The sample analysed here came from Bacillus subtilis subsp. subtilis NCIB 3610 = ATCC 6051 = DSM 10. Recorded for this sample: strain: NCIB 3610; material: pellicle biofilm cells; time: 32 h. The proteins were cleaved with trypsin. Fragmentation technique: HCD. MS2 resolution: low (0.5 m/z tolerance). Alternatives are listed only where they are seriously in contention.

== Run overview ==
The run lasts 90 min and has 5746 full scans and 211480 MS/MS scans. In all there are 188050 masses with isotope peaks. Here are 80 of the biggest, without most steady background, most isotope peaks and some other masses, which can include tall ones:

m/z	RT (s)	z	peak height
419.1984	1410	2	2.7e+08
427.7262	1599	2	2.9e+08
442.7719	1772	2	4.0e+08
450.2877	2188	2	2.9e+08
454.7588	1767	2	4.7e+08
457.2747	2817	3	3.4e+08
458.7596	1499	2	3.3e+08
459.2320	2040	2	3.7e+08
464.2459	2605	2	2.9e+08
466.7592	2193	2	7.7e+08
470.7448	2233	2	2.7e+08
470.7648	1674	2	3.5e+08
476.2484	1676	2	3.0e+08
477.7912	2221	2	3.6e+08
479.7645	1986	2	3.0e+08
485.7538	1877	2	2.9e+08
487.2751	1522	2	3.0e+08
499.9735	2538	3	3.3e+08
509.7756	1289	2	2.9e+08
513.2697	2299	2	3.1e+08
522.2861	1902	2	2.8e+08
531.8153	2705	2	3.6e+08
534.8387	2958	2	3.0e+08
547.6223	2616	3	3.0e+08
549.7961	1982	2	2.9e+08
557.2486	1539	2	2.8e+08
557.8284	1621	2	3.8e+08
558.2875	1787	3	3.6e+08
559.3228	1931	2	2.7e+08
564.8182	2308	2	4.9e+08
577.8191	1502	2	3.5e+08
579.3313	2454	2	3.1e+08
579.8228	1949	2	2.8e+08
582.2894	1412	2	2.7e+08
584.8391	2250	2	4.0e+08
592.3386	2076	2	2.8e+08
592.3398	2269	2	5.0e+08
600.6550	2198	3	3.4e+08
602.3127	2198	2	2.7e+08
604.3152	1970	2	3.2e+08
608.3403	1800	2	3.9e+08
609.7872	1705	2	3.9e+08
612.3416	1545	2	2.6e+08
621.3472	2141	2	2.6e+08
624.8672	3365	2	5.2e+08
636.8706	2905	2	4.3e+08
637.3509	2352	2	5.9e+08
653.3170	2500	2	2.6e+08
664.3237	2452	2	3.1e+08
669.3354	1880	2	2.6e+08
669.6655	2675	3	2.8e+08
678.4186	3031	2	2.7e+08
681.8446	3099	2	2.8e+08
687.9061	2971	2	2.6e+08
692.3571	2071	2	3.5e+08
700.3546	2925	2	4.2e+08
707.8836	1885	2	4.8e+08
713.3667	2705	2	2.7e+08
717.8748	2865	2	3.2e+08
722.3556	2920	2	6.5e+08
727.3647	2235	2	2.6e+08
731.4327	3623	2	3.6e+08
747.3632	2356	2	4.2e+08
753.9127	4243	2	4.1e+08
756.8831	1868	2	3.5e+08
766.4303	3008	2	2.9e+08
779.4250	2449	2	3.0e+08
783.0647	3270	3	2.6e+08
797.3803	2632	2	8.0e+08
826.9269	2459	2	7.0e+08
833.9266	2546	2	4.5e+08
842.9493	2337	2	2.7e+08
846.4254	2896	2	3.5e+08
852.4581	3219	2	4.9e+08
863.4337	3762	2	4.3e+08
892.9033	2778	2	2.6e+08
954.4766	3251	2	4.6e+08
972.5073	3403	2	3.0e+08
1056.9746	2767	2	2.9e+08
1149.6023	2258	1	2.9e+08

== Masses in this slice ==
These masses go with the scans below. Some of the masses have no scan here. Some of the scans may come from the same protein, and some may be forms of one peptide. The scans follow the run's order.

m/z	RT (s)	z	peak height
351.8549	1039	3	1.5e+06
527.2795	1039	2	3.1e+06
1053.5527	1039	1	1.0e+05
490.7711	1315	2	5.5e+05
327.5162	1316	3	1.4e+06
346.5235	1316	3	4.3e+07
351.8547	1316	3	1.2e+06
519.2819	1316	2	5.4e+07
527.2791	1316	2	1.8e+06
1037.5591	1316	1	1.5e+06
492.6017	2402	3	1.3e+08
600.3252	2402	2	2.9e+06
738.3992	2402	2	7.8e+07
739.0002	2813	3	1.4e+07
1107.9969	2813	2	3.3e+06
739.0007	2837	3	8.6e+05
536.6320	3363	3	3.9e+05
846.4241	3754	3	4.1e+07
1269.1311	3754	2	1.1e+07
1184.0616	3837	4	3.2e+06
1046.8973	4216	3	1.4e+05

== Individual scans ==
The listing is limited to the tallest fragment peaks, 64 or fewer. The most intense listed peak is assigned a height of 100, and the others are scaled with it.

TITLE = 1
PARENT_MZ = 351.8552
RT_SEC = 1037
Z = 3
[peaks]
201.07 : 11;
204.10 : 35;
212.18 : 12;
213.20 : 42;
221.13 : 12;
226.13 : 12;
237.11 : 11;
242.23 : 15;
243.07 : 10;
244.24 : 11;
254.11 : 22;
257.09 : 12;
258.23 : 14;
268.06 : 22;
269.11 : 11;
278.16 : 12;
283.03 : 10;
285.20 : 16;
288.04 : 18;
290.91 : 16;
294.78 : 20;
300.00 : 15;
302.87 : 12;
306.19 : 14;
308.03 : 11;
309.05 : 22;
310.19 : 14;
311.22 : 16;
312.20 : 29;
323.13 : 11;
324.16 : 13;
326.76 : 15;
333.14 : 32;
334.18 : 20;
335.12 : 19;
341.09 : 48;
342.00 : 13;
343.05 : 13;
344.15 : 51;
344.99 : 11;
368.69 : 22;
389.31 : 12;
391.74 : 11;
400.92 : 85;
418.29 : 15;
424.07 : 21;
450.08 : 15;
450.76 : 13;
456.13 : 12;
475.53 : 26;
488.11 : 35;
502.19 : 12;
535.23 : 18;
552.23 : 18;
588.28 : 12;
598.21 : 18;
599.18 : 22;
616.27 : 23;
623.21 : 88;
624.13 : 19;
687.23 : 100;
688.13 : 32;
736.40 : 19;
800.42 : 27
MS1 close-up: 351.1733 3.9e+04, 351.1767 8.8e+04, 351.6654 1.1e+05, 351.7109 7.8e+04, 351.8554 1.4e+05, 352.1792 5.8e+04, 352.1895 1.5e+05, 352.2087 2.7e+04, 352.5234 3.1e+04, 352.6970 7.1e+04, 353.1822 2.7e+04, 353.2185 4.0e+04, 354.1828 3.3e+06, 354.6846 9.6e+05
Assignments:
687.23  y_6
400.92  y_7++
344.15  y_6++
341.09  y_3
488.11  y_4
204.10  y_2
333.14  y_9+++
688.13  y_6 M+1
800.42  y_7
616.27  y_5
254.11  b_3
226.13  a_3
Peptide call: GPVLAQM[+15.9949]HGK (0.99)
Source protein: Pulcherriminic acid synthase (cypX, O34926)

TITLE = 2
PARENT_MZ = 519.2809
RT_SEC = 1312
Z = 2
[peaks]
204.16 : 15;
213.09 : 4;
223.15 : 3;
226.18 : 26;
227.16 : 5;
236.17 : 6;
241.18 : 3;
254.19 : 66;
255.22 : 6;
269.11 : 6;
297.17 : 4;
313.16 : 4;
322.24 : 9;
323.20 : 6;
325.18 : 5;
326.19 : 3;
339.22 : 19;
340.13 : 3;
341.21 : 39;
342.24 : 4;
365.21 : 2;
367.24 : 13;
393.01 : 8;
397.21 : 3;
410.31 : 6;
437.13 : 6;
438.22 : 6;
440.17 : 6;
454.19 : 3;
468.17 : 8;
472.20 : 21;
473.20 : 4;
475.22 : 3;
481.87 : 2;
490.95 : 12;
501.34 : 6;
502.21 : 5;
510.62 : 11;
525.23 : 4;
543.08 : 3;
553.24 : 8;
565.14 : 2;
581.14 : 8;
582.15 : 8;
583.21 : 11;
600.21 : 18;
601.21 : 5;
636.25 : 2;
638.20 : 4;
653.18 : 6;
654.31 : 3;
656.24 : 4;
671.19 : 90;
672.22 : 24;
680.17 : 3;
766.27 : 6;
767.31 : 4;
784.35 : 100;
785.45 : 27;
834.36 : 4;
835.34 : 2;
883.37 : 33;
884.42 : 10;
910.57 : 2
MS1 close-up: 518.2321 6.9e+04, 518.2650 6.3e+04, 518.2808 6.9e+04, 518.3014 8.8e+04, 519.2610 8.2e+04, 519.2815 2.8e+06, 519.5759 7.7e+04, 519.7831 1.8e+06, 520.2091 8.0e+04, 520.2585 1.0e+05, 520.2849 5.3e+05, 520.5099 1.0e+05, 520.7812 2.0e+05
Against scan 1, this peptide measures about 16.00 Da lighter. Shared peaks include scan 1's b_3, y_2 and y_3. Moved by the same mass, divided by the ion's charge: scan 1's y_4 to 472.20, y_5 to 600.21, y_6 to 671.19, y_7 to 784.35, y_7++ to 393.01.
Assignments:
784.35  y_7
671.19  y_6
254.19  b_3
341.21  y_3
883.37  y_8
785.45  y_7 M+1
226.18  a_3
672.22  y_6 M+1
472.20  y_4
339.22  a_4
600.21  y_5
204.16  y_2
367.24  b_4
490.95  y_9++
583.21  y_5-NH3
884.42  y_8 M+1
393.01  y_7++
236.17  b_3-H2O
601.21  y_5 M+1
834.36  b_8
473.20  y_4 M+1
454.19  y_4-H2O
835.34  b_8 M+1
Peptide call: GPVLAQMHGK (0.99)
Source protein: Pulcherriminic acid synthase (cypX, O34926)

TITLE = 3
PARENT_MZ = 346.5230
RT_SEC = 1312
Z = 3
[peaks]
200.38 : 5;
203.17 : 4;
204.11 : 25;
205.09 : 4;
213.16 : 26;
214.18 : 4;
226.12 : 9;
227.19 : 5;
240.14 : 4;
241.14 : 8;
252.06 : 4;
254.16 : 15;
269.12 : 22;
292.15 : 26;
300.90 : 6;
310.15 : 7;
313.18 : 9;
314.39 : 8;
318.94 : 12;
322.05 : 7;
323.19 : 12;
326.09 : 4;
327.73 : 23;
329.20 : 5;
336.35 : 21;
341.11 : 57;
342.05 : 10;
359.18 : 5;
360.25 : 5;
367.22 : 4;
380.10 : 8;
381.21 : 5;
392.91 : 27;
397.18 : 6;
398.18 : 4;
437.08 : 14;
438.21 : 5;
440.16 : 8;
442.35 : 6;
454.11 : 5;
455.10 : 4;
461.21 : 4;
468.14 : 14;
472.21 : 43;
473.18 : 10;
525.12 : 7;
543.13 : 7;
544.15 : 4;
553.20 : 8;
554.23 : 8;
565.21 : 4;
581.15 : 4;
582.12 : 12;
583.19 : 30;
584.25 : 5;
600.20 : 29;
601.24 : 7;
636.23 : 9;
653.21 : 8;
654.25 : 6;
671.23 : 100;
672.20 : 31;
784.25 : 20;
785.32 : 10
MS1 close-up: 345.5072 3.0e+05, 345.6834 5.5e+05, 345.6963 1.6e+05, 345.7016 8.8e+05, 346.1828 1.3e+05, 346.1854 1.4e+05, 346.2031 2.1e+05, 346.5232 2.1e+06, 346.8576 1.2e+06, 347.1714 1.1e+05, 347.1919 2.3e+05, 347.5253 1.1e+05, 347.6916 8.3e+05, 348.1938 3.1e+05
The same neutral mass as scan 2, in a different charge state and at about the same time. The peaks in common include that scan's b_4, y_2, y_3, y_4, y_5, y_6, y_7 and y_7++.
Assignments:
671.23  y_6
341.11  y_3
472.21  y_4
672.20  y_6 M+1
583.19  y_5-NH3
600.20  y_5
392.91  y_7++
204.11  y_2
327.73  y_9+++ or y_6-NH3++
336.35  y_6++
784.25  y_7
254.16  b_3
323.19  y_3-H2O
785.32  y_7 M+1
473.18  y_4 M+1
226.12  a_3
601.24  y_5 M+1
442.35  y_8++
584.25  y_5-NH3 M+1
454.11  y_4-H2O
367.22  b_4
Peptide call: GPVLAQMHGK (0.99)
Source protein: Pulcherriminic acid synthase (cypX, O34926)

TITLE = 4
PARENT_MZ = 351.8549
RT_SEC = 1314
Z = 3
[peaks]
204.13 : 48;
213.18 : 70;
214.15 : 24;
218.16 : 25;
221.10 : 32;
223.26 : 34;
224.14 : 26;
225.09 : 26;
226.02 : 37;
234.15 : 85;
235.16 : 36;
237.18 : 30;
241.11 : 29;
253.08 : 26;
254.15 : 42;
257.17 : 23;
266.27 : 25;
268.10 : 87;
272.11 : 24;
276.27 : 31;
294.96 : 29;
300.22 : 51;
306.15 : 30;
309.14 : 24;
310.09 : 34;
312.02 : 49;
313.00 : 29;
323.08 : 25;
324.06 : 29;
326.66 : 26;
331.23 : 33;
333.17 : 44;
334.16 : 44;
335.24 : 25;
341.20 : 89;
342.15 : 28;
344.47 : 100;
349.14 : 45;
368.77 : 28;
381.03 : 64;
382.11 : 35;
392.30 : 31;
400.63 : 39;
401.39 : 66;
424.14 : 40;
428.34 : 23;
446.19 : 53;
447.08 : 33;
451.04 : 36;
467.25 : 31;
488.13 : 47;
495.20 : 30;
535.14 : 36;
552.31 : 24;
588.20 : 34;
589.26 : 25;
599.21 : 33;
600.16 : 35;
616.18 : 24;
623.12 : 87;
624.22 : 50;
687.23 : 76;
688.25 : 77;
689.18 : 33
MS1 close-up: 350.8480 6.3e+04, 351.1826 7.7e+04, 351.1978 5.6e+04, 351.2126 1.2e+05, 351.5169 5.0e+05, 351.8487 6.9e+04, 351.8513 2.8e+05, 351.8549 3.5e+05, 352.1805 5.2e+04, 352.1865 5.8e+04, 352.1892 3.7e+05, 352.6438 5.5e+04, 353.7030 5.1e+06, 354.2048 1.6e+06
Same precursor as scan 1, but 5 min later. Recurring here: scan 1's b_3, y_2, y_3, y_4, y_5, y_6, y_6++ and y_7++.
Assignments:
344.47  y_6++
341.20  y_3
687.23  y_6
204.13  y_2
488.13  y_4
254.15  b_3
400.63  y_7++
309.14  y_5++
616.18  y_5
Peptide call: GPVLAQM[+15.9949]HGK (0.98)
Source protein: Pulcherriminic acid synthase (cypX, O34926)

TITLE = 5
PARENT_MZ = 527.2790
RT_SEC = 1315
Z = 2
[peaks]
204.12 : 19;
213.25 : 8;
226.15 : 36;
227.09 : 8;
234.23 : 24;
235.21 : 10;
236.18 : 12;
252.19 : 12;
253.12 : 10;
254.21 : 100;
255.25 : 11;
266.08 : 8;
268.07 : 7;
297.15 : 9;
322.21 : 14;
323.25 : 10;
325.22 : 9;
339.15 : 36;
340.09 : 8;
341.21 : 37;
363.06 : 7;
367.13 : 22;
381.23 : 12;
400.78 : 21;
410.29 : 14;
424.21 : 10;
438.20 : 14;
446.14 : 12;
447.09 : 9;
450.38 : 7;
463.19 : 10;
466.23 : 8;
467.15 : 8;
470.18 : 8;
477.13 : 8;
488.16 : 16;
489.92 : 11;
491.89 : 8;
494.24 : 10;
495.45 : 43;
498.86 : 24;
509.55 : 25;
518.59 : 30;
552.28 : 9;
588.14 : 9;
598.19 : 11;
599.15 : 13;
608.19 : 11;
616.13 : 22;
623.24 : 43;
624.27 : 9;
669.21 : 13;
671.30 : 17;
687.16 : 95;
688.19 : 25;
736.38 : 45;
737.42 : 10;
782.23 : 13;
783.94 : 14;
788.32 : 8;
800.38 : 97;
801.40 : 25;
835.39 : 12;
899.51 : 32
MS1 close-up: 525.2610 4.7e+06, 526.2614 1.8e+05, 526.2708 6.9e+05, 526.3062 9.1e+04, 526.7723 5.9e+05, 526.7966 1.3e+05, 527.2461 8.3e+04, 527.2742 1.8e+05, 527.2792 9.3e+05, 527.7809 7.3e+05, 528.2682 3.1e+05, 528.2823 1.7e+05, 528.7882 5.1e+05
The same neutral mass as scan 1, in a different charge state, but 5 min later. Shared peaks include scan 1's b_3, y_2, y_3, y_4, y_5, y_6, y_7 and y_7++.
Assignments:
254.21  b_3
800.38  y_7
687.16  y_6
341.21  y_3
226.15  a_3
339.15  a_4
899.51  y_8
518.59  prec-H2O++
688.19  y_6 M+1
801.40  y_7 M+1
498.86  y_9++
616.13  y_5
367.13  b_4
400.78  y_7++
204.12  y_2
488.16  y_4
438.20  b_5
236.18  b_3-H2O
470.18  y_4-H2O
450.38  y_8++
Peptide call: GPVLAQM[+15.9949]HGK (0.99)
Source protein: Pulcherriminic acid synthase (cypX, O34926)

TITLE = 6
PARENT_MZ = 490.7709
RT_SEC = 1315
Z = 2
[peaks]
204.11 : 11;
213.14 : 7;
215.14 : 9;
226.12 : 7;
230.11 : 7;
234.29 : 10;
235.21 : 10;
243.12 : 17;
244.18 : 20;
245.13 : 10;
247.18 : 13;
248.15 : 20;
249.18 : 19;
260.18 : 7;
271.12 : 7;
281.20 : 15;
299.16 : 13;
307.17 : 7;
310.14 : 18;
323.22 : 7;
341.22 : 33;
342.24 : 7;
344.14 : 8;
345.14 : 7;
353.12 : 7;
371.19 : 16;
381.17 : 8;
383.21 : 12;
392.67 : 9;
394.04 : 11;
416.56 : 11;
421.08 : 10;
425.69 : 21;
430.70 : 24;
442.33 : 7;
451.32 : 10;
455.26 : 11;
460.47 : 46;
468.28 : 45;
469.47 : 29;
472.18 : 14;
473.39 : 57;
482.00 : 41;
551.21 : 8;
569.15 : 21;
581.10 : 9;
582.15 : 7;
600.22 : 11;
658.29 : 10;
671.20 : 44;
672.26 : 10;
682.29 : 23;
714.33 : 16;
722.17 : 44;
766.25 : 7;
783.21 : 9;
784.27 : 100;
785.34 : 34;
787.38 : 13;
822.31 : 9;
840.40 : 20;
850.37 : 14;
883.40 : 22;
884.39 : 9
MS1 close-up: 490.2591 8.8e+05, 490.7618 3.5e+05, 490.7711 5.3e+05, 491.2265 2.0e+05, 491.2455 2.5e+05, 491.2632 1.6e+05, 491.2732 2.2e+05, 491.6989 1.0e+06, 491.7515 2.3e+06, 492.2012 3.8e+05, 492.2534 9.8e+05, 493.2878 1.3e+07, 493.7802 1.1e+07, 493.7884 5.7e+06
Against scan 3, this peptide measures about 57.02 Da lighter. The two peak together, so the shorter may have broken off the longer in the ion source. Recurring here: that scan's y_2, y_3, y_4, y_5, y_6, y_7, y_7++ and y_8++. Moved by the same mass: scan 3's b_4 to 310.14 (b_3 here).
Assignments:
784.27  y_7
671.20  y_6
482.00  prec-H2O++
785.34  y_7 M+1
341.22  y_3
883.40  y_8
310.14  b_3
472.18  y_4
204.11  y_2
600.22  y_5
672.26  y_6 M+1
392.67  y_7++
884.39  y_8 M+1
381.17  b_4
766.25  y_7-H2O
353.12  a_4
442.33  y_8++
323.22  y_3-H2O
Peptide call: PVLAQMHGK (0.99)
Source protein: Pulcherriminic acid synthase (cypX, O34926)

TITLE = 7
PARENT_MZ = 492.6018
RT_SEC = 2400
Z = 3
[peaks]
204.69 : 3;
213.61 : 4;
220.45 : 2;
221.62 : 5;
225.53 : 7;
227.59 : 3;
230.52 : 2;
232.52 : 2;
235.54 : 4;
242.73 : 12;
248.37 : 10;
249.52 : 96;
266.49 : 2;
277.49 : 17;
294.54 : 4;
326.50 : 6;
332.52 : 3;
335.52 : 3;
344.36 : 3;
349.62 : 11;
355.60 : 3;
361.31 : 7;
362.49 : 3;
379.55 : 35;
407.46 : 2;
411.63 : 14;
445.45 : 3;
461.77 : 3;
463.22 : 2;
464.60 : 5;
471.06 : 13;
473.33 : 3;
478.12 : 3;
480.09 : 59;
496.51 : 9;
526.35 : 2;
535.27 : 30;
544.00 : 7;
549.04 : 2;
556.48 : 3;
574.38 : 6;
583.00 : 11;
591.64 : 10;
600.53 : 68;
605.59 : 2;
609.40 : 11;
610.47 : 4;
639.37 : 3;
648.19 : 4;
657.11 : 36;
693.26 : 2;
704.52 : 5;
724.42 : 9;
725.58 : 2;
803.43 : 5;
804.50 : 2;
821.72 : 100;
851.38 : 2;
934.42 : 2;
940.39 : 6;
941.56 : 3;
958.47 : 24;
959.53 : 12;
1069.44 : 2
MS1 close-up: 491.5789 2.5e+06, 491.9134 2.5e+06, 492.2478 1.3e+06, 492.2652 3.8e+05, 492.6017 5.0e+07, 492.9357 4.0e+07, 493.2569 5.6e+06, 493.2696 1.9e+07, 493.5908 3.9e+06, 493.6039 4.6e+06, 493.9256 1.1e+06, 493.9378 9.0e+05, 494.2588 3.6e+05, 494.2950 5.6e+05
Assignments:
821.72  y_7
249.52  a_2
600.53  y_10++
480.09  y_8++
657.11  y_11++
535.27  y_9-H2O++
958.47  y_8
277.49  b_2
411.63  y_7++
471.06  y_8-H2O++
959.53  y_8 M+1
609.40  y_5
349.62  y_3
248.37  y_2
591.64  y_5-H2O or y_10-H2O++
496.51  y_4
724.42  y_6
544.00  y_9++
610.47  y_5 M+1
725.58  y_6 M+1
Peptide call: YILQHPDIFTTK (0.99)
Source protein: Pulcherriminic acid synthase (cypX, O34926)

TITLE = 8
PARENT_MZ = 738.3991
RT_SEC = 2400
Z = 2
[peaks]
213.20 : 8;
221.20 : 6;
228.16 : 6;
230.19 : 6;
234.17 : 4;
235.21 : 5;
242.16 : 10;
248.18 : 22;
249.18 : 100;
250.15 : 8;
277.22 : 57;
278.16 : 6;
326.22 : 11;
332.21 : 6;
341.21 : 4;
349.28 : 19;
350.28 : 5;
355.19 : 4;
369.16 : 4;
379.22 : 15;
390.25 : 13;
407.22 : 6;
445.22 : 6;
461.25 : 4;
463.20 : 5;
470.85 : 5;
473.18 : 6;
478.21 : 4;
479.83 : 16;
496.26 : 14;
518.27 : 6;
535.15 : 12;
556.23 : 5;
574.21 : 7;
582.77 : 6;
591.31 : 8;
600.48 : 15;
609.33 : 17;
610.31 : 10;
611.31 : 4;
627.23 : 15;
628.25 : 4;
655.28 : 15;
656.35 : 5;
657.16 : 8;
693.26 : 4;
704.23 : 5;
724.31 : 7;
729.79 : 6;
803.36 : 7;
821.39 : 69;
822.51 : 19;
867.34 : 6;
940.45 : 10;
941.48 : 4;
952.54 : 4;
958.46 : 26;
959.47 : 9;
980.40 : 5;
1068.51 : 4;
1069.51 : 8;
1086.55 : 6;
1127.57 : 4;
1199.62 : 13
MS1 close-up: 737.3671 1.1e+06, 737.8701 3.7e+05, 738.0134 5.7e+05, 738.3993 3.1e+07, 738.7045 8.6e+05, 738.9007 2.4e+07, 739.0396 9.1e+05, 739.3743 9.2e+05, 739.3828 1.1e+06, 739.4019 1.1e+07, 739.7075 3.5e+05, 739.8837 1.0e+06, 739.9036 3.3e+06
The same neutral mass as scan 7, in a different charge state and at about the same time. The peaks in common include scan 7's y_2, y_3, y_4, y_5, y_7, y_8, y_8++ and y_10++.
Assignments:
249.18  a_2
821.39  y_7
277.22  b_2
958.46  y_8
248.18  y_2
822.51  y_7 M+1
349.28  y_3
609.33  y_5
479.83  y_8++
600.48  y_10++
655.28  b_5
496.26  y_4
1199.62  y_10
390.25  b_3
940.45  y_8-H2O
959.47  y_8 M+1
1069.51  y_9-NH3
803.36  y_7-H2O
332.21  y_3-NH3
230.19  y_2-H2O
518.27  b_4
1086.55  y_9
867.34  b_7
656.35  b_5 M+1
980.40  b_8
350.28  y_3 M+1
478.21  y_4-H2O
1127.57  b_9
952.54  a_8
1068.51  y_9-H2O
Peptide call: YILQHPDIFTTK (0.99)
Source protein: Pulcherriminic acid synthase (cypX, O34926)

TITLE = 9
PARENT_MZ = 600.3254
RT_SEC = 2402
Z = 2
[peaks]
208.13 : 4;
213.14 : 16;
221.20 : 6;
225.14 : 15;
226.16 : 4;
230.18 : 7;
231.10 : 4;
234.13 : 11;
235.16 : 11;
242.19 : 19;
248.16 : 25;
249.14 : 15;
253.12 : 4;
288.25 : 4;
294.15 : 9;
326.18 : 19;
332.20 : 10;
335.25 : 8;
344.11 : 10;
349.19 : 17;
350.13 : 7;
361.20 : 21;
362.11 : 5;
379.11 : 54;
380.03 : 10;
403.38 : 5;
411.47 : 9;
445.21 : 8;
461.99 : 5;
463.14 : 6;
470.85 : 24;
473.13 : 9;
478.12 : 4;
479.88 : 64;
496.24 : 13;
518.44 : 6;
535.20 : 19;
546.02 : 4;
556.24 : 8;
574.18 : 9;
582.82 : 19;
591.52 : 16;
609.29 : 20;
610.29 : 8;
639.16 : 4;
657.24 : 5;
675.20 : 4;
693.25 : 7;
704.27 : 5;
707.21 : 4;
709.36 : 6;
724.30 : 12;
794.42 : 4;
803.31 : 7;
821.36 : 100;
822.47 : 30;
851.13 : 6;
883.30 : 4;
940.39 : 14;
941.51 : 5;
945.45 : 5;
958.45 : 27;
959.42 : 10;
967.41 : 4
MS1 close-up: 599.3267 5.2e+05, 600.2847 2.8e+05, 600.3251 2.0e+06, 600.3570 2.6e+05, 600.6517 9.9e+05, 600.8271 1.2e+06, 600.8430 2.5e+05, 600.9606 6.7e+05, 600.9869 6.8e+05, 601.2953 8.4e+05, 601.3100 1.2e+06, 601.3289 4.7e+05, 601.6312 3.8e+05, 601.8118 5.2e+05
Against scan 7, this peptide measures about 276.15 Da lighter. The two peak together, so the shorter may have broken off the longer in the ion source. Recurring here: that scan's y_3, y_4, y_5, y_6, y_7, y_7++, y_8 and y_8++.
Assignments:
821.36  y_7
479.88  y_8++
379.11  b_3
822.47  y_7 M+1
958.45  y_8
248.16  y_2
470.85  y_8-H2O++
361.20  b_3-H2O
609.29  y_5
242.19  b_2
349.19  y_3
591.52  prec-H2O++
225.14  b_2-NH3
496.24  y_4
724.30  y_6
380.03  b_3 M+1
332.20  y_3-NH3
959.42  y_8 M+1
411.47  y_7++
574.18  b_5-NH3
610.29  y_5 M+1
230.18  y_2-H2O
803.31  y_7-H2O
704.27  b_6
Peptide call: LQHPDIFTTK (0.99)
Source protein: Pulcherriminic acid synthase (cypX, O34926)

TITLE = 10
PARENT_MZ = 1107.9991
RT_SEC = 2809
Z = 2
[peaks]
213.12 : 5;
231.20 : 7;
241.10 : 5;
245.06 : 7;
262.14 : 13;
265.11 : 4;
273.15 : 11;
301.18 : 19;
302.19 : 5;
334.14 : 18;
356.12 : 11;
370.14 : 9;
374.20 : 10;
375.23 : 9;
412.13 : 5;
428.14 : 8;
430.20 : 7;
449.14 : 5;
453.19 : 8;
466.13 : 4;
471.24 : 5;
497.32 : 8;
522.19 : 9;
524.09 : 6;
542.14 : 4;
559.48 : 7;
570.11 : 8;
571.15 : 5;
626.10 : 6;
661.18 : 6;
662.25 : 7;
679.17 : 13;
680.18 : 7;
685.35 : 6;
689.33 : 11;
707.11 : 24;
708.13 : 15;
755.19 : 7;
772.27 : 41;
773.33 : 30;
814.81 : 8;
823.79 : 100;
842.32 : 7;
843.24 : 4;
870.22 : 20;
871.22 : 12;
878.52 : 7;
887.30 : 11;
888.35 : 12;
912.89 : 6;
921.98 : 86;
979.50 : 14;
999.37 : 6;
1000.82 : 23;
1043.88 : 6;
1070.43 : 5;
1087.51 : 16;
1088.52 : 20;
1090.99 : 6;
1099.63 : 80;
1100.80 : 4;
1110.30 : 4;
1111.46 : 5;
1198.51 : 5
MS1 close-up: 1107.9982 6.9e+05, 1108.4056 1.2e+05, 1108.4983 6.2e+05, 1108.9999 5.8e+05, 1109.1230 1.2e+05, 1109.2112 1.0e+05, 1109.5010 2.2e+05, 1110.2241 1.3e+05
Assignments:
823.79  y_13++
772.27  y_6
707.11  b_6
870.22  b_7
1087.51  y_9
679.17  a_6
262.14  y_2
871.22  b_7 M+1
689.33  b_6-H2O
356.12  b_3-H2O
887.30  y_7
374.20  b_3
522.19  y_4
570.11  b_5
453.19  b_4-H2O
842.32  a_7
245.06  y_2-NH3
999.37  b_8
685.35  y_5
471.24  b_4
1070.43  y_9-NH3
241.10  b_2-H2O
1198.51  y_10-H2O
1110.30  b_9-H2O
542.14  a_5
Peptide call: EEDPVHYEESIDSYFISR (0.99)
Source protein: Pulcherriminic acid synthase (cypX, O34926)

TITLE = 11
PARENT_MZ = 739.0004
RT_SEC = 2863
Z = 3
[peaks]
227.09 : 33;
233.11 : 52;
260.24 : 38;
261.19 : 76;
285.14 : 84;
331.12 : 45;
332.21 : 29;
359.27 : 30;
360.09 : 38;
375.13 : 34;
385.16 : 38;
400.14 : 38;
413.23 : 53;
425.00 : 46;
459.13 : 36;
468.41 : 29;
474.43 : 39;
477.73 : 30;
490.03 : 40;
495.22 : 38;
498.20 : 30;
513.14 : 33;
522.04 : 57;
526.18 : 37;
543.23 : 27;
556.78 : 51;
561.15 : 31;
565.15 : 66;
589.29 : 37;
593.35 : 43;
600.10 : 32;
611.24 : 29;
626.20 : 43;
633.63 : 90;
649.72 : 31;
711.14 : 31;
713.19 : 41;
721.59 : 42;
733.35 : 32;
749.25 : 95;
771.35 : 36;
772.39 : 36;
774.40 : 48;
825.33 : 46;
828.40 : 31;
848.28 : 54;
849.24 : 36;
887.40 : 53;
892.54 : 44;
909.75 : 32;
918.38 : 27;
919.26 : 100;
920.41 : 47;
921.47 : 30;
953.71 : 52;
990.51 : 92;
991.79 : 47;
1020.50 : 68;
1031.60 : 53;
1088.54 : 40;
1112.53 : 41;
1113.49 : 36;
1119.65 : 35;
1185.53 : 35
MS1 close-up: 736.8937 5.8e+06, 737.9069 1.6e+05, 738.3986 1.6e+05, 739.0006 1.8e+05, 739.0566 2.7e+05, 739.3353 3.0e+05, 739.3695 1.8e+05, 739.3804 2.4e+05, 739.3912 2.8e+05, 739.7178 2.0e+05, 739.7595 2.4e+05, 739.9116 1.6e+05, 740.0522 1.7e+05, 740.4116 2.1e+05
Assignments:
887.40  y_7
375.13  y_3
733.35  prec-H2O+++
543.23  y_13-H2O+++
Peptide call: EEDPVHYEESIDSYFISR (0.90)
Source protein: Pulcherriminic acid synthase (cypX, O34926)

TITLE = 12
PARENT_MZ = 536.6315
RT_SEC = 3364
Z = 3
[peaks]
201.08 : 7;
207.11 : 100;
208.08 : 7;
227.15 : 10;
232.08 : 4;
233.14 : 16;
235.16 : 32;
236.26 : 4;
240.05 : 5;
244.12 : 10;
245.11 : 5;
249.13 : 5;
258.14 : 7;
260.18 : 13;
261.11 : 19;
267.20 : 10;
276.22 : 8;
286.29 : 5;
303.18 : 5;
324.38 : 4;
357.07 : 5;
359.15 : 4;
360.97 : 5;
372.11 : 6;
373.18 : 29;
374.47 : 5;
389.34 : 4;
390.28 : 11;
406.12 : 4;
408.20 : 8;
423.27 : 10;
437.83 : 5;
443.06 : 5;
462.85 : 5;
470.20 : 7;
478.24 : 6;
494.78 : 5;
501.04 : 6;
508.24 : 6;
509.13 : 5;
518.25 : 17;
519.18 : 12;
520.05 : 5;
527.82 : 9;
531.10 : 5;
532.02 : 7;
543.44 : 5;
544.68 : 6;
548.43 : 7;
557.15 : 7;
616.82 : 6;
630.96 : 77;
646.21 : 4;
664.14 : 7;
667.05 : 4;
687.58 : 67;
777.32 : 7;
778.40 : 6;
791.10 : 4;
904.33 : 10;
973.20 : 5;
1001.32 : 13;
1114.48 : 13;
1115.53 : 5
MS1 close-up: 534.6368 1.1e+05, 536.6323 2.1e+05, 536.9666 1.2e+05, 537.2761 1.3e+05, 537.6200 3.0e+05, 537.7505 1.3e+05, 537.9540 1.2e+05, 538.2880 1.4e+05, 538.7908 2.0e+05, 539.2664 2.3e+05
Assignments:
207.11  a_2
630.96  y_12++
687.58  y_13++
235.16  b_2
373.18  y_3
260.18  y_2
904.33  y_8
557.15  y_5
470.20  y_4
544.68  y_10++
Peptide call: SFIGDALD[-18.0106]HLSPLIK (0.50) or SFIGDALDHLS[-18.0106]PLIK (0.20) or SFIGD[-18.0106]ALDHLSPLIK (0.10)
Too few site-determining ions to place the modification firmly.
Source protein: Pulcherriminic acid synthase (cypX, O34926)

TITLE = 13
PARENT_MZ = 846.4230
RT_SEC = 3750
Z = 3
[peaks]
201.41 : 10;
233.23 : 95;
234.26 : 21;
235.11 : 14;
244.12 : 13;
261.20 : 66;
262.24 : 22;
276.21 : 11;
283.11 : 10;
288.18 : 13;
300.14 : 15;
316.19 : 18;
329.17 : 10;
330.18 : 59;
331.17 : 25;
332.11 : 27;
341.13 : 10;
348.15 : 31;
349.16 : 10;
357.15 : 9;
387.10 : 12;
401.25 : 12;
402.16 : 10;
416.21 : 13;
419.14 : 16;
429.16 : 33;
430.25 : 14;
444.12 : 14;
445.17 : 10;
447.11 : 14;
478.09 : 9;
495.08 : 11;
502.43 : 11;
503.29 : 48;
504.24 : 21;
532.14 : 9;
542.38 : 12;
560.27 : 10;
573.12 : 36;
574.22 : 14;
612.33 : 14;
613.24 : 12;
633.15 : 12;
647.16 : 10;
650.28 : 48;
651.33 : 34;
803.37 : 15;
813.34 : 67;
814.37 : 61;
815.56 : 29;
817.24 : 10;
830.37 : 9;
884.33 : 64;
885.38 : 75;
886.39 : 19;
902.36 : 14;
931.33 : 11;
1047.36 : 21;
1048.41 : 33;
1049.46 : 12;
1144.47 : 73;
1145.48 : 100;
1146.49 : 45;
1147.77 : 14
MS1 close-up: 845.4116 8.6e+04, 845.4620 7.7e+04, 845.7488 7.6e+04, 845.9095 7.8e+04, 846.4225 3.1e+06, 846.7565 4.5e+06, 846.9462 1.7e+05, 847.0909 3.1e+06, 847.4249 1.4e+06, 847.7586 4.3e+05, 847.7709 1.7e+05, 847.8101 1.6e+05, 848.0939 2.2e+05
Assignments:
233.23  a_2
1144.47  y_9
813.34  y_6
261.20  b_2
884.33  y_7
650.28  y_5
503.29  y_4
429.16  b_4-H2O
348.15  b_3
504.24  y_4 M+1
1047.36  y_8
447.11  b_4
416.21  y_3
288.18  y_2
560.27  b_5
647.16  b_6
Peptide call: LFSVLSDQFQNNPYAYFSQLR (0.99)
Source protein: Pulcherriminic acid synthase (cypX, O34926)

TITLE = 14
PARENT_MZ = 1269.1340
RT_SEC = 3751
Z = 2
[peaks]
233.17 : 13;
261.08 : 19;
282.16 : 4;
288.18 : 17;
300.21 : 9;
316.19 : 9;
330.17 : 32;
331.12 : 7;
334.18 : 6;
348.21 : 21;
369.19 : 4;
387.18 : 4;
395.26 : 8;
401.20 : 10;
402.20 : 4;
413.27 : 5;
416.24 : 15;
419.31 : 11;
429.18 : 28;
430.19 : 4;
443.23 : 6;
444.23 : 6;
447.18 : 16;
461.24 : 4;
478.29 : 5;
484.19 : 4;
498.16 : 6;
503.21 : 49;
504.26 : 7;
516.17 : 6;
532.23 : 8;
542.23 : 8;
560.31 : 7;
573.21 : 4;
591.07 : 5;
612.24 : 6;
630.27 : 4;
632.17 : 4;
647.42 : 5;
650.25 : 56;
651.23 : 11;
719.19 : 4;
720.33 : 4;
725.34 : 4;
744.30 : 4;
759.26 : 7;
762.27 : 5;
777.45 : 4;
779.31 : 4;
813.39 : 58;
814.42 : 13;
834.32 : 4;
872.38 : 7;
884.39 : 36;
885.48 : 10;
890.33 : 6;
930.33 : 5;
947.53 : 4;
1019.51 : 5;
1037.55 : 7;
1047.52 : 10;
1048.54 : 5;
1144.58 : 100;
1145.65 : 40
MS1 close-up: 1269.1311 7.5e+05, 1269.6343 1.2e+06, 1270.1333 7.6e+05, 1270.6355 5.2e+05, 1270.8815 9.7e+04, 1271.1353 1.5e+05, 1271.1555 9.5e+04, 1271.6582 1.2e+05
Same neutral mass as scan 13, in a different charge state and at about the same time. Shared peaks include that scan's y_2, y_3, y_4, y_5, y_6, y_7, y_8 and y_9.
Assignments:
1144.58  y_9
813.39  y_6
650.25  y_5
503.21  y_4
1145.65  y_9 M+1
884.39  y_7
330.17  b_3-H2O
429.18  b_4-H2O
348.21  b_3
261.08  b_2
288.18  y_2
447.18  b_4
416.24  y_3
814.42  y_6 M+1
233.17  a_2
651.23  y_5 M+1
419.31  a_4
885.48  y_7 M+1
1047.52  y_8
542.23  b_5-H2O
532.23  a_5
872.38  b_8-H2O
504.26  y_4 M+1
1037.55  b_9
560.31  b_5
890.33  b_8
1019.51  b_9-H2O
762.27  b_7
1048.54  y_8 M+1
647.42  b_6
744.30  b_7-H2O
Peptide call: LFSVLSDQFQNNPYAYFSQLR (0.99)
Source protein: Pulcherriminic acid synthase (cypX, O34926)

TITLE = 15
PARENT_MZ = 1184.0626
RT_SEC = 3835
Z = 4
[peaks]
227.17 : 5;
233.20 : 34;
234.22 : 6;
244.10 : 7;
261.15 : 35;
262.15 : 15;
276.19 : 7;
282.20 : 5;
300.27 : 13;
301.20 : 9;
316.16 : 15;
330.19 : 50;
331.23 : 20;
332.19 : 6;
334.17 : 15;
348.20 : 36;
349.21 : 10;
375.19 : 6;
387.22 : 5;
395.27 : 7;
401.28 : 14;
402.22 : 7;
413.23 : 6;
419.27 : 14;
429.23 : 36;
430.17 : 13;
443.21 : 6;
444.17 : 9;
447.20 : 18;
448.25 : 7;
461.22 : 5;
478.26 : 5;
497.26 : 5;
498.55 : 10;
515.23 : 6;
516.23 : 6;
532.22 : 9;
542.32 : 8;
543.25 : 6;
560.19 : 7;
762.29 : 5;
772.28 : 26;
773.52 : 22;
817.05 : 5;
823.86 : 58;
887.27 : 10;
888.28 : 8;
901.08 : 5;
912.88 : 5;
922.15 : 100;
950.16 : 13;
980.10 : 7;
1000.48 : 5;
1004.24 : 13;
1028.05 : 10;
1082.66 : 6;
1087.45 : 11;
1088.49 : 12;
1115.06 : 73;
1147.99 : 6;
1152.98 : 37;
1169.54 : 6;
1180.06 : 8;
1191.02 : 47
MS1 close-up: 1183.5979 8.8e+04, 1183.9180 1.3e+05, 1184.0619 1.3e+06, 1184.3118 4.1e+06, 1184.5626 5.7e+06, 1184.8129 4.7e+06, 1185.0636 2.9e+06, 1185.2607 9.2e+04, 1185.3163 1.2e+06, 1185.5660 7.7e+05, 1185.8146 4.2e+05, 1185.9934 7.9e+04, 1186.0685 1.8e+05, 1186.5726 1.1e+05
Against scan 14, the neutral mass is about 2195.97 Da heavier. The peaks in common include scan 14's b_2, b_3, b_4, b_5 and b_7.
Assignments:
823.86  y_13++
330.19  b_3-H2O
429.23  b_4-H2O
348.20  b_3
261.15  b_2
233.20  a_2
772.28  y_6
447.20  b_4
262.15  y_2
419.27  a_4
430.17  b_4-H2O M+1
1087.45  y_9
887.27  y_7
444.17  y_7++
542.32  b_5-H2O
448.25  b_4 M+1
560.19  b_5
375.19  y_3
1000.48  y_8
762.29  b_7
Peptide call: LFSVLSDQFQNNPYAYFSQLREEDPVHYEESIDSYFISR (0.90)
Source protein: Pulcherriminic acid synthase (cypX, O34926)

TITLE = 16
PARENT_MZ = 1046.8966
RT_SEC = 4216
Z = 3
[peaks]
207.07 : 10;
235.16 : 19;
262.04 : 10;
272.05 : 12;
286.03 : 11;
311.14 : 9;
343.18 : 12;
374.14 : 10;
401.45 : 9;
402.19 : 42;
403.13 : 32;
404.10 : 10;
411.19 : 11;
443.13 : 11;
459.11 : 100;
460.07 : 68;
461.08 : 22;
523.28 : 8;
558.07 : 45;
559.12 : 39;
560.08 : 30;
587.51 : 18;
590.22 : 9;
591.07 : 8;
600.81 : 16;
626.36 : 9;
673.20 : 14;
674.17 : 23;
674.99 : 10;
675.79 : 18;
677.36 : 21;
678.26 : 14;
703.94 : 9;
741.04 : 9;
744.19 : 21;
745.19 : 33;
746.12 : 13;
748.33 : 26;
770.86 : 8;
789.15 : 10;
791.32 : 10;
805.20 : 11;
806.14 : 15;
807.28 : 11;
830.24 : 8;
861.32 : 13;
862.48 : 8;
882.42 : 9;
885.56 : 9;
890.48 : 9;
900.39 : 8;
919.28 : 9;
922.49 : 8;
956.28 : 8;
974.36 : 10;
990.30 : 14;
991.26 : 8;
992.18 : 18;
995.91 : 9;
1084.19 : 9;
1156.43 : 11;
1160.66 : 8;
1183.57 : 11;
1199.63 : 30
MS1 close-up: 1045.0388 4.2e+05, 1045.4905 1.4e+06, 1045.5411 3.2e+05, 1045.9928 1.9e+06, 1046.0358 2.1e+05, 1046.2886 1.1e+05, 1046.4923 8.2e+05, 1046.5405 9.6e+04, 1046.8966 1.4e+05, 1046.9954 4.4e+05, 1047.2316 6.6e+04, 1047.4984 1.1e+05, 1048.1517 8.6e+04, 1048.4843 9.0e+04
Assignments:
1199.63  y_10-H2O
748.33  y_6
677.36  y_5
235.16  b_2
861.32  y_7
1156.43  b_11
286.03  y_2-H2O
207.07  a_2
974.36  y_8
956.28  b_9
830.24  y_14++
862.48  y_7 M+1
Peptide call: SFIGDALDHLSPLIKQNAENLLAPYLER selected as M+1 (0.55) or SFIGDALDHLSPLIKQN[+0.9840]AENLLAPYLER (0.10)
Either deamidation, or the instrument picked a heavier isotope.
Source protein: Pulcherriminic acid synthase (cypX, O34926), if the peptide is right

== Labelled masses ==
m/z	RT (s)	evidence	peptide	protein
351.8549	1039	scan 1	GPVLAQM[+15.9949]HGK	cypX
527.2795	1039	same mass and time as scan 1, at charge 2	GPVLAQM[+15.9949]HGK	cypX
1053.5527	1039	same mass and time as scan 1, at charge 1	GPVLAQM[+15.9949]HGK	cypX
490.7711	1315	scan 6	PVLAQMHGK	cypX
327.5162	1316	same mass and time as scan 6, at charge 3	PVLAQMHGK	cypX
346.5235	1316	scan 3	GPVLAQMHGK	cypX
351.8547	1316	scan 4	GPVLAQM[+15.9949]HGK	cypX
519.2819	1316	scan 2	GPVLAQMHGK	cypX
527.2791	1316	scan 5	GPVLAQM[+15.9949]HGK	cypX
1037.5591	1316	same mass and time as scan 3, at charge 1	GPVLAQMHGK	cypX
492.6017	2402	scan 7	YILQHPDIFTTK	cypX
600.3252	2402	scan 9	LQHPDIFTTK	cypX
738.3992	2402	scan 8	YILQHPDIFTTK	cypX
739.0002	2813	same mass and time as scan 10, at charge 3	EEDPVHYEESIDSYFISR	cypX
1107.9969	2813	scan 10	EEDPVHYEESIDSYFISR	cypX
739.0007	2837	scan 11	EEDPVHYEESIDSYFISR	cypX
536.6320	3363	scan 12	SFIGDALD[-18.0106]HLSPLIK (site uncertain)	cypX
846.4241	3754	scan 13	LFSVLSDQFQNNPYAYFSQLR	cypX
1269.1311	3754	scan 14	LFSVLSDQFQNNPYAYFSQLR	cypX
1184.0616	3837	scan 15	LFSVLSDQFQNNPYAYFSQLREEDPVHYEESIDSYFISR	cypX
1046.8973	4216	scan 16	SFIGDALDHLSPLIKQNAENLLAPYLER selected as M+1 (uncertain)	cypX, if the peptide is right

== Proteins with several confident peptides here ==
- Scans 1, 2, 3, 4, 5, 6, 7, 8, 9, 10, 11, 12, 13, 14 and 15: 8 peptides of Pulcherriminic acid synthase (cypX, O34926). These scans cover residues 7-45, 51-62, 74-83 and 95-109 of its 405 residues. Scan 16 may belong here too.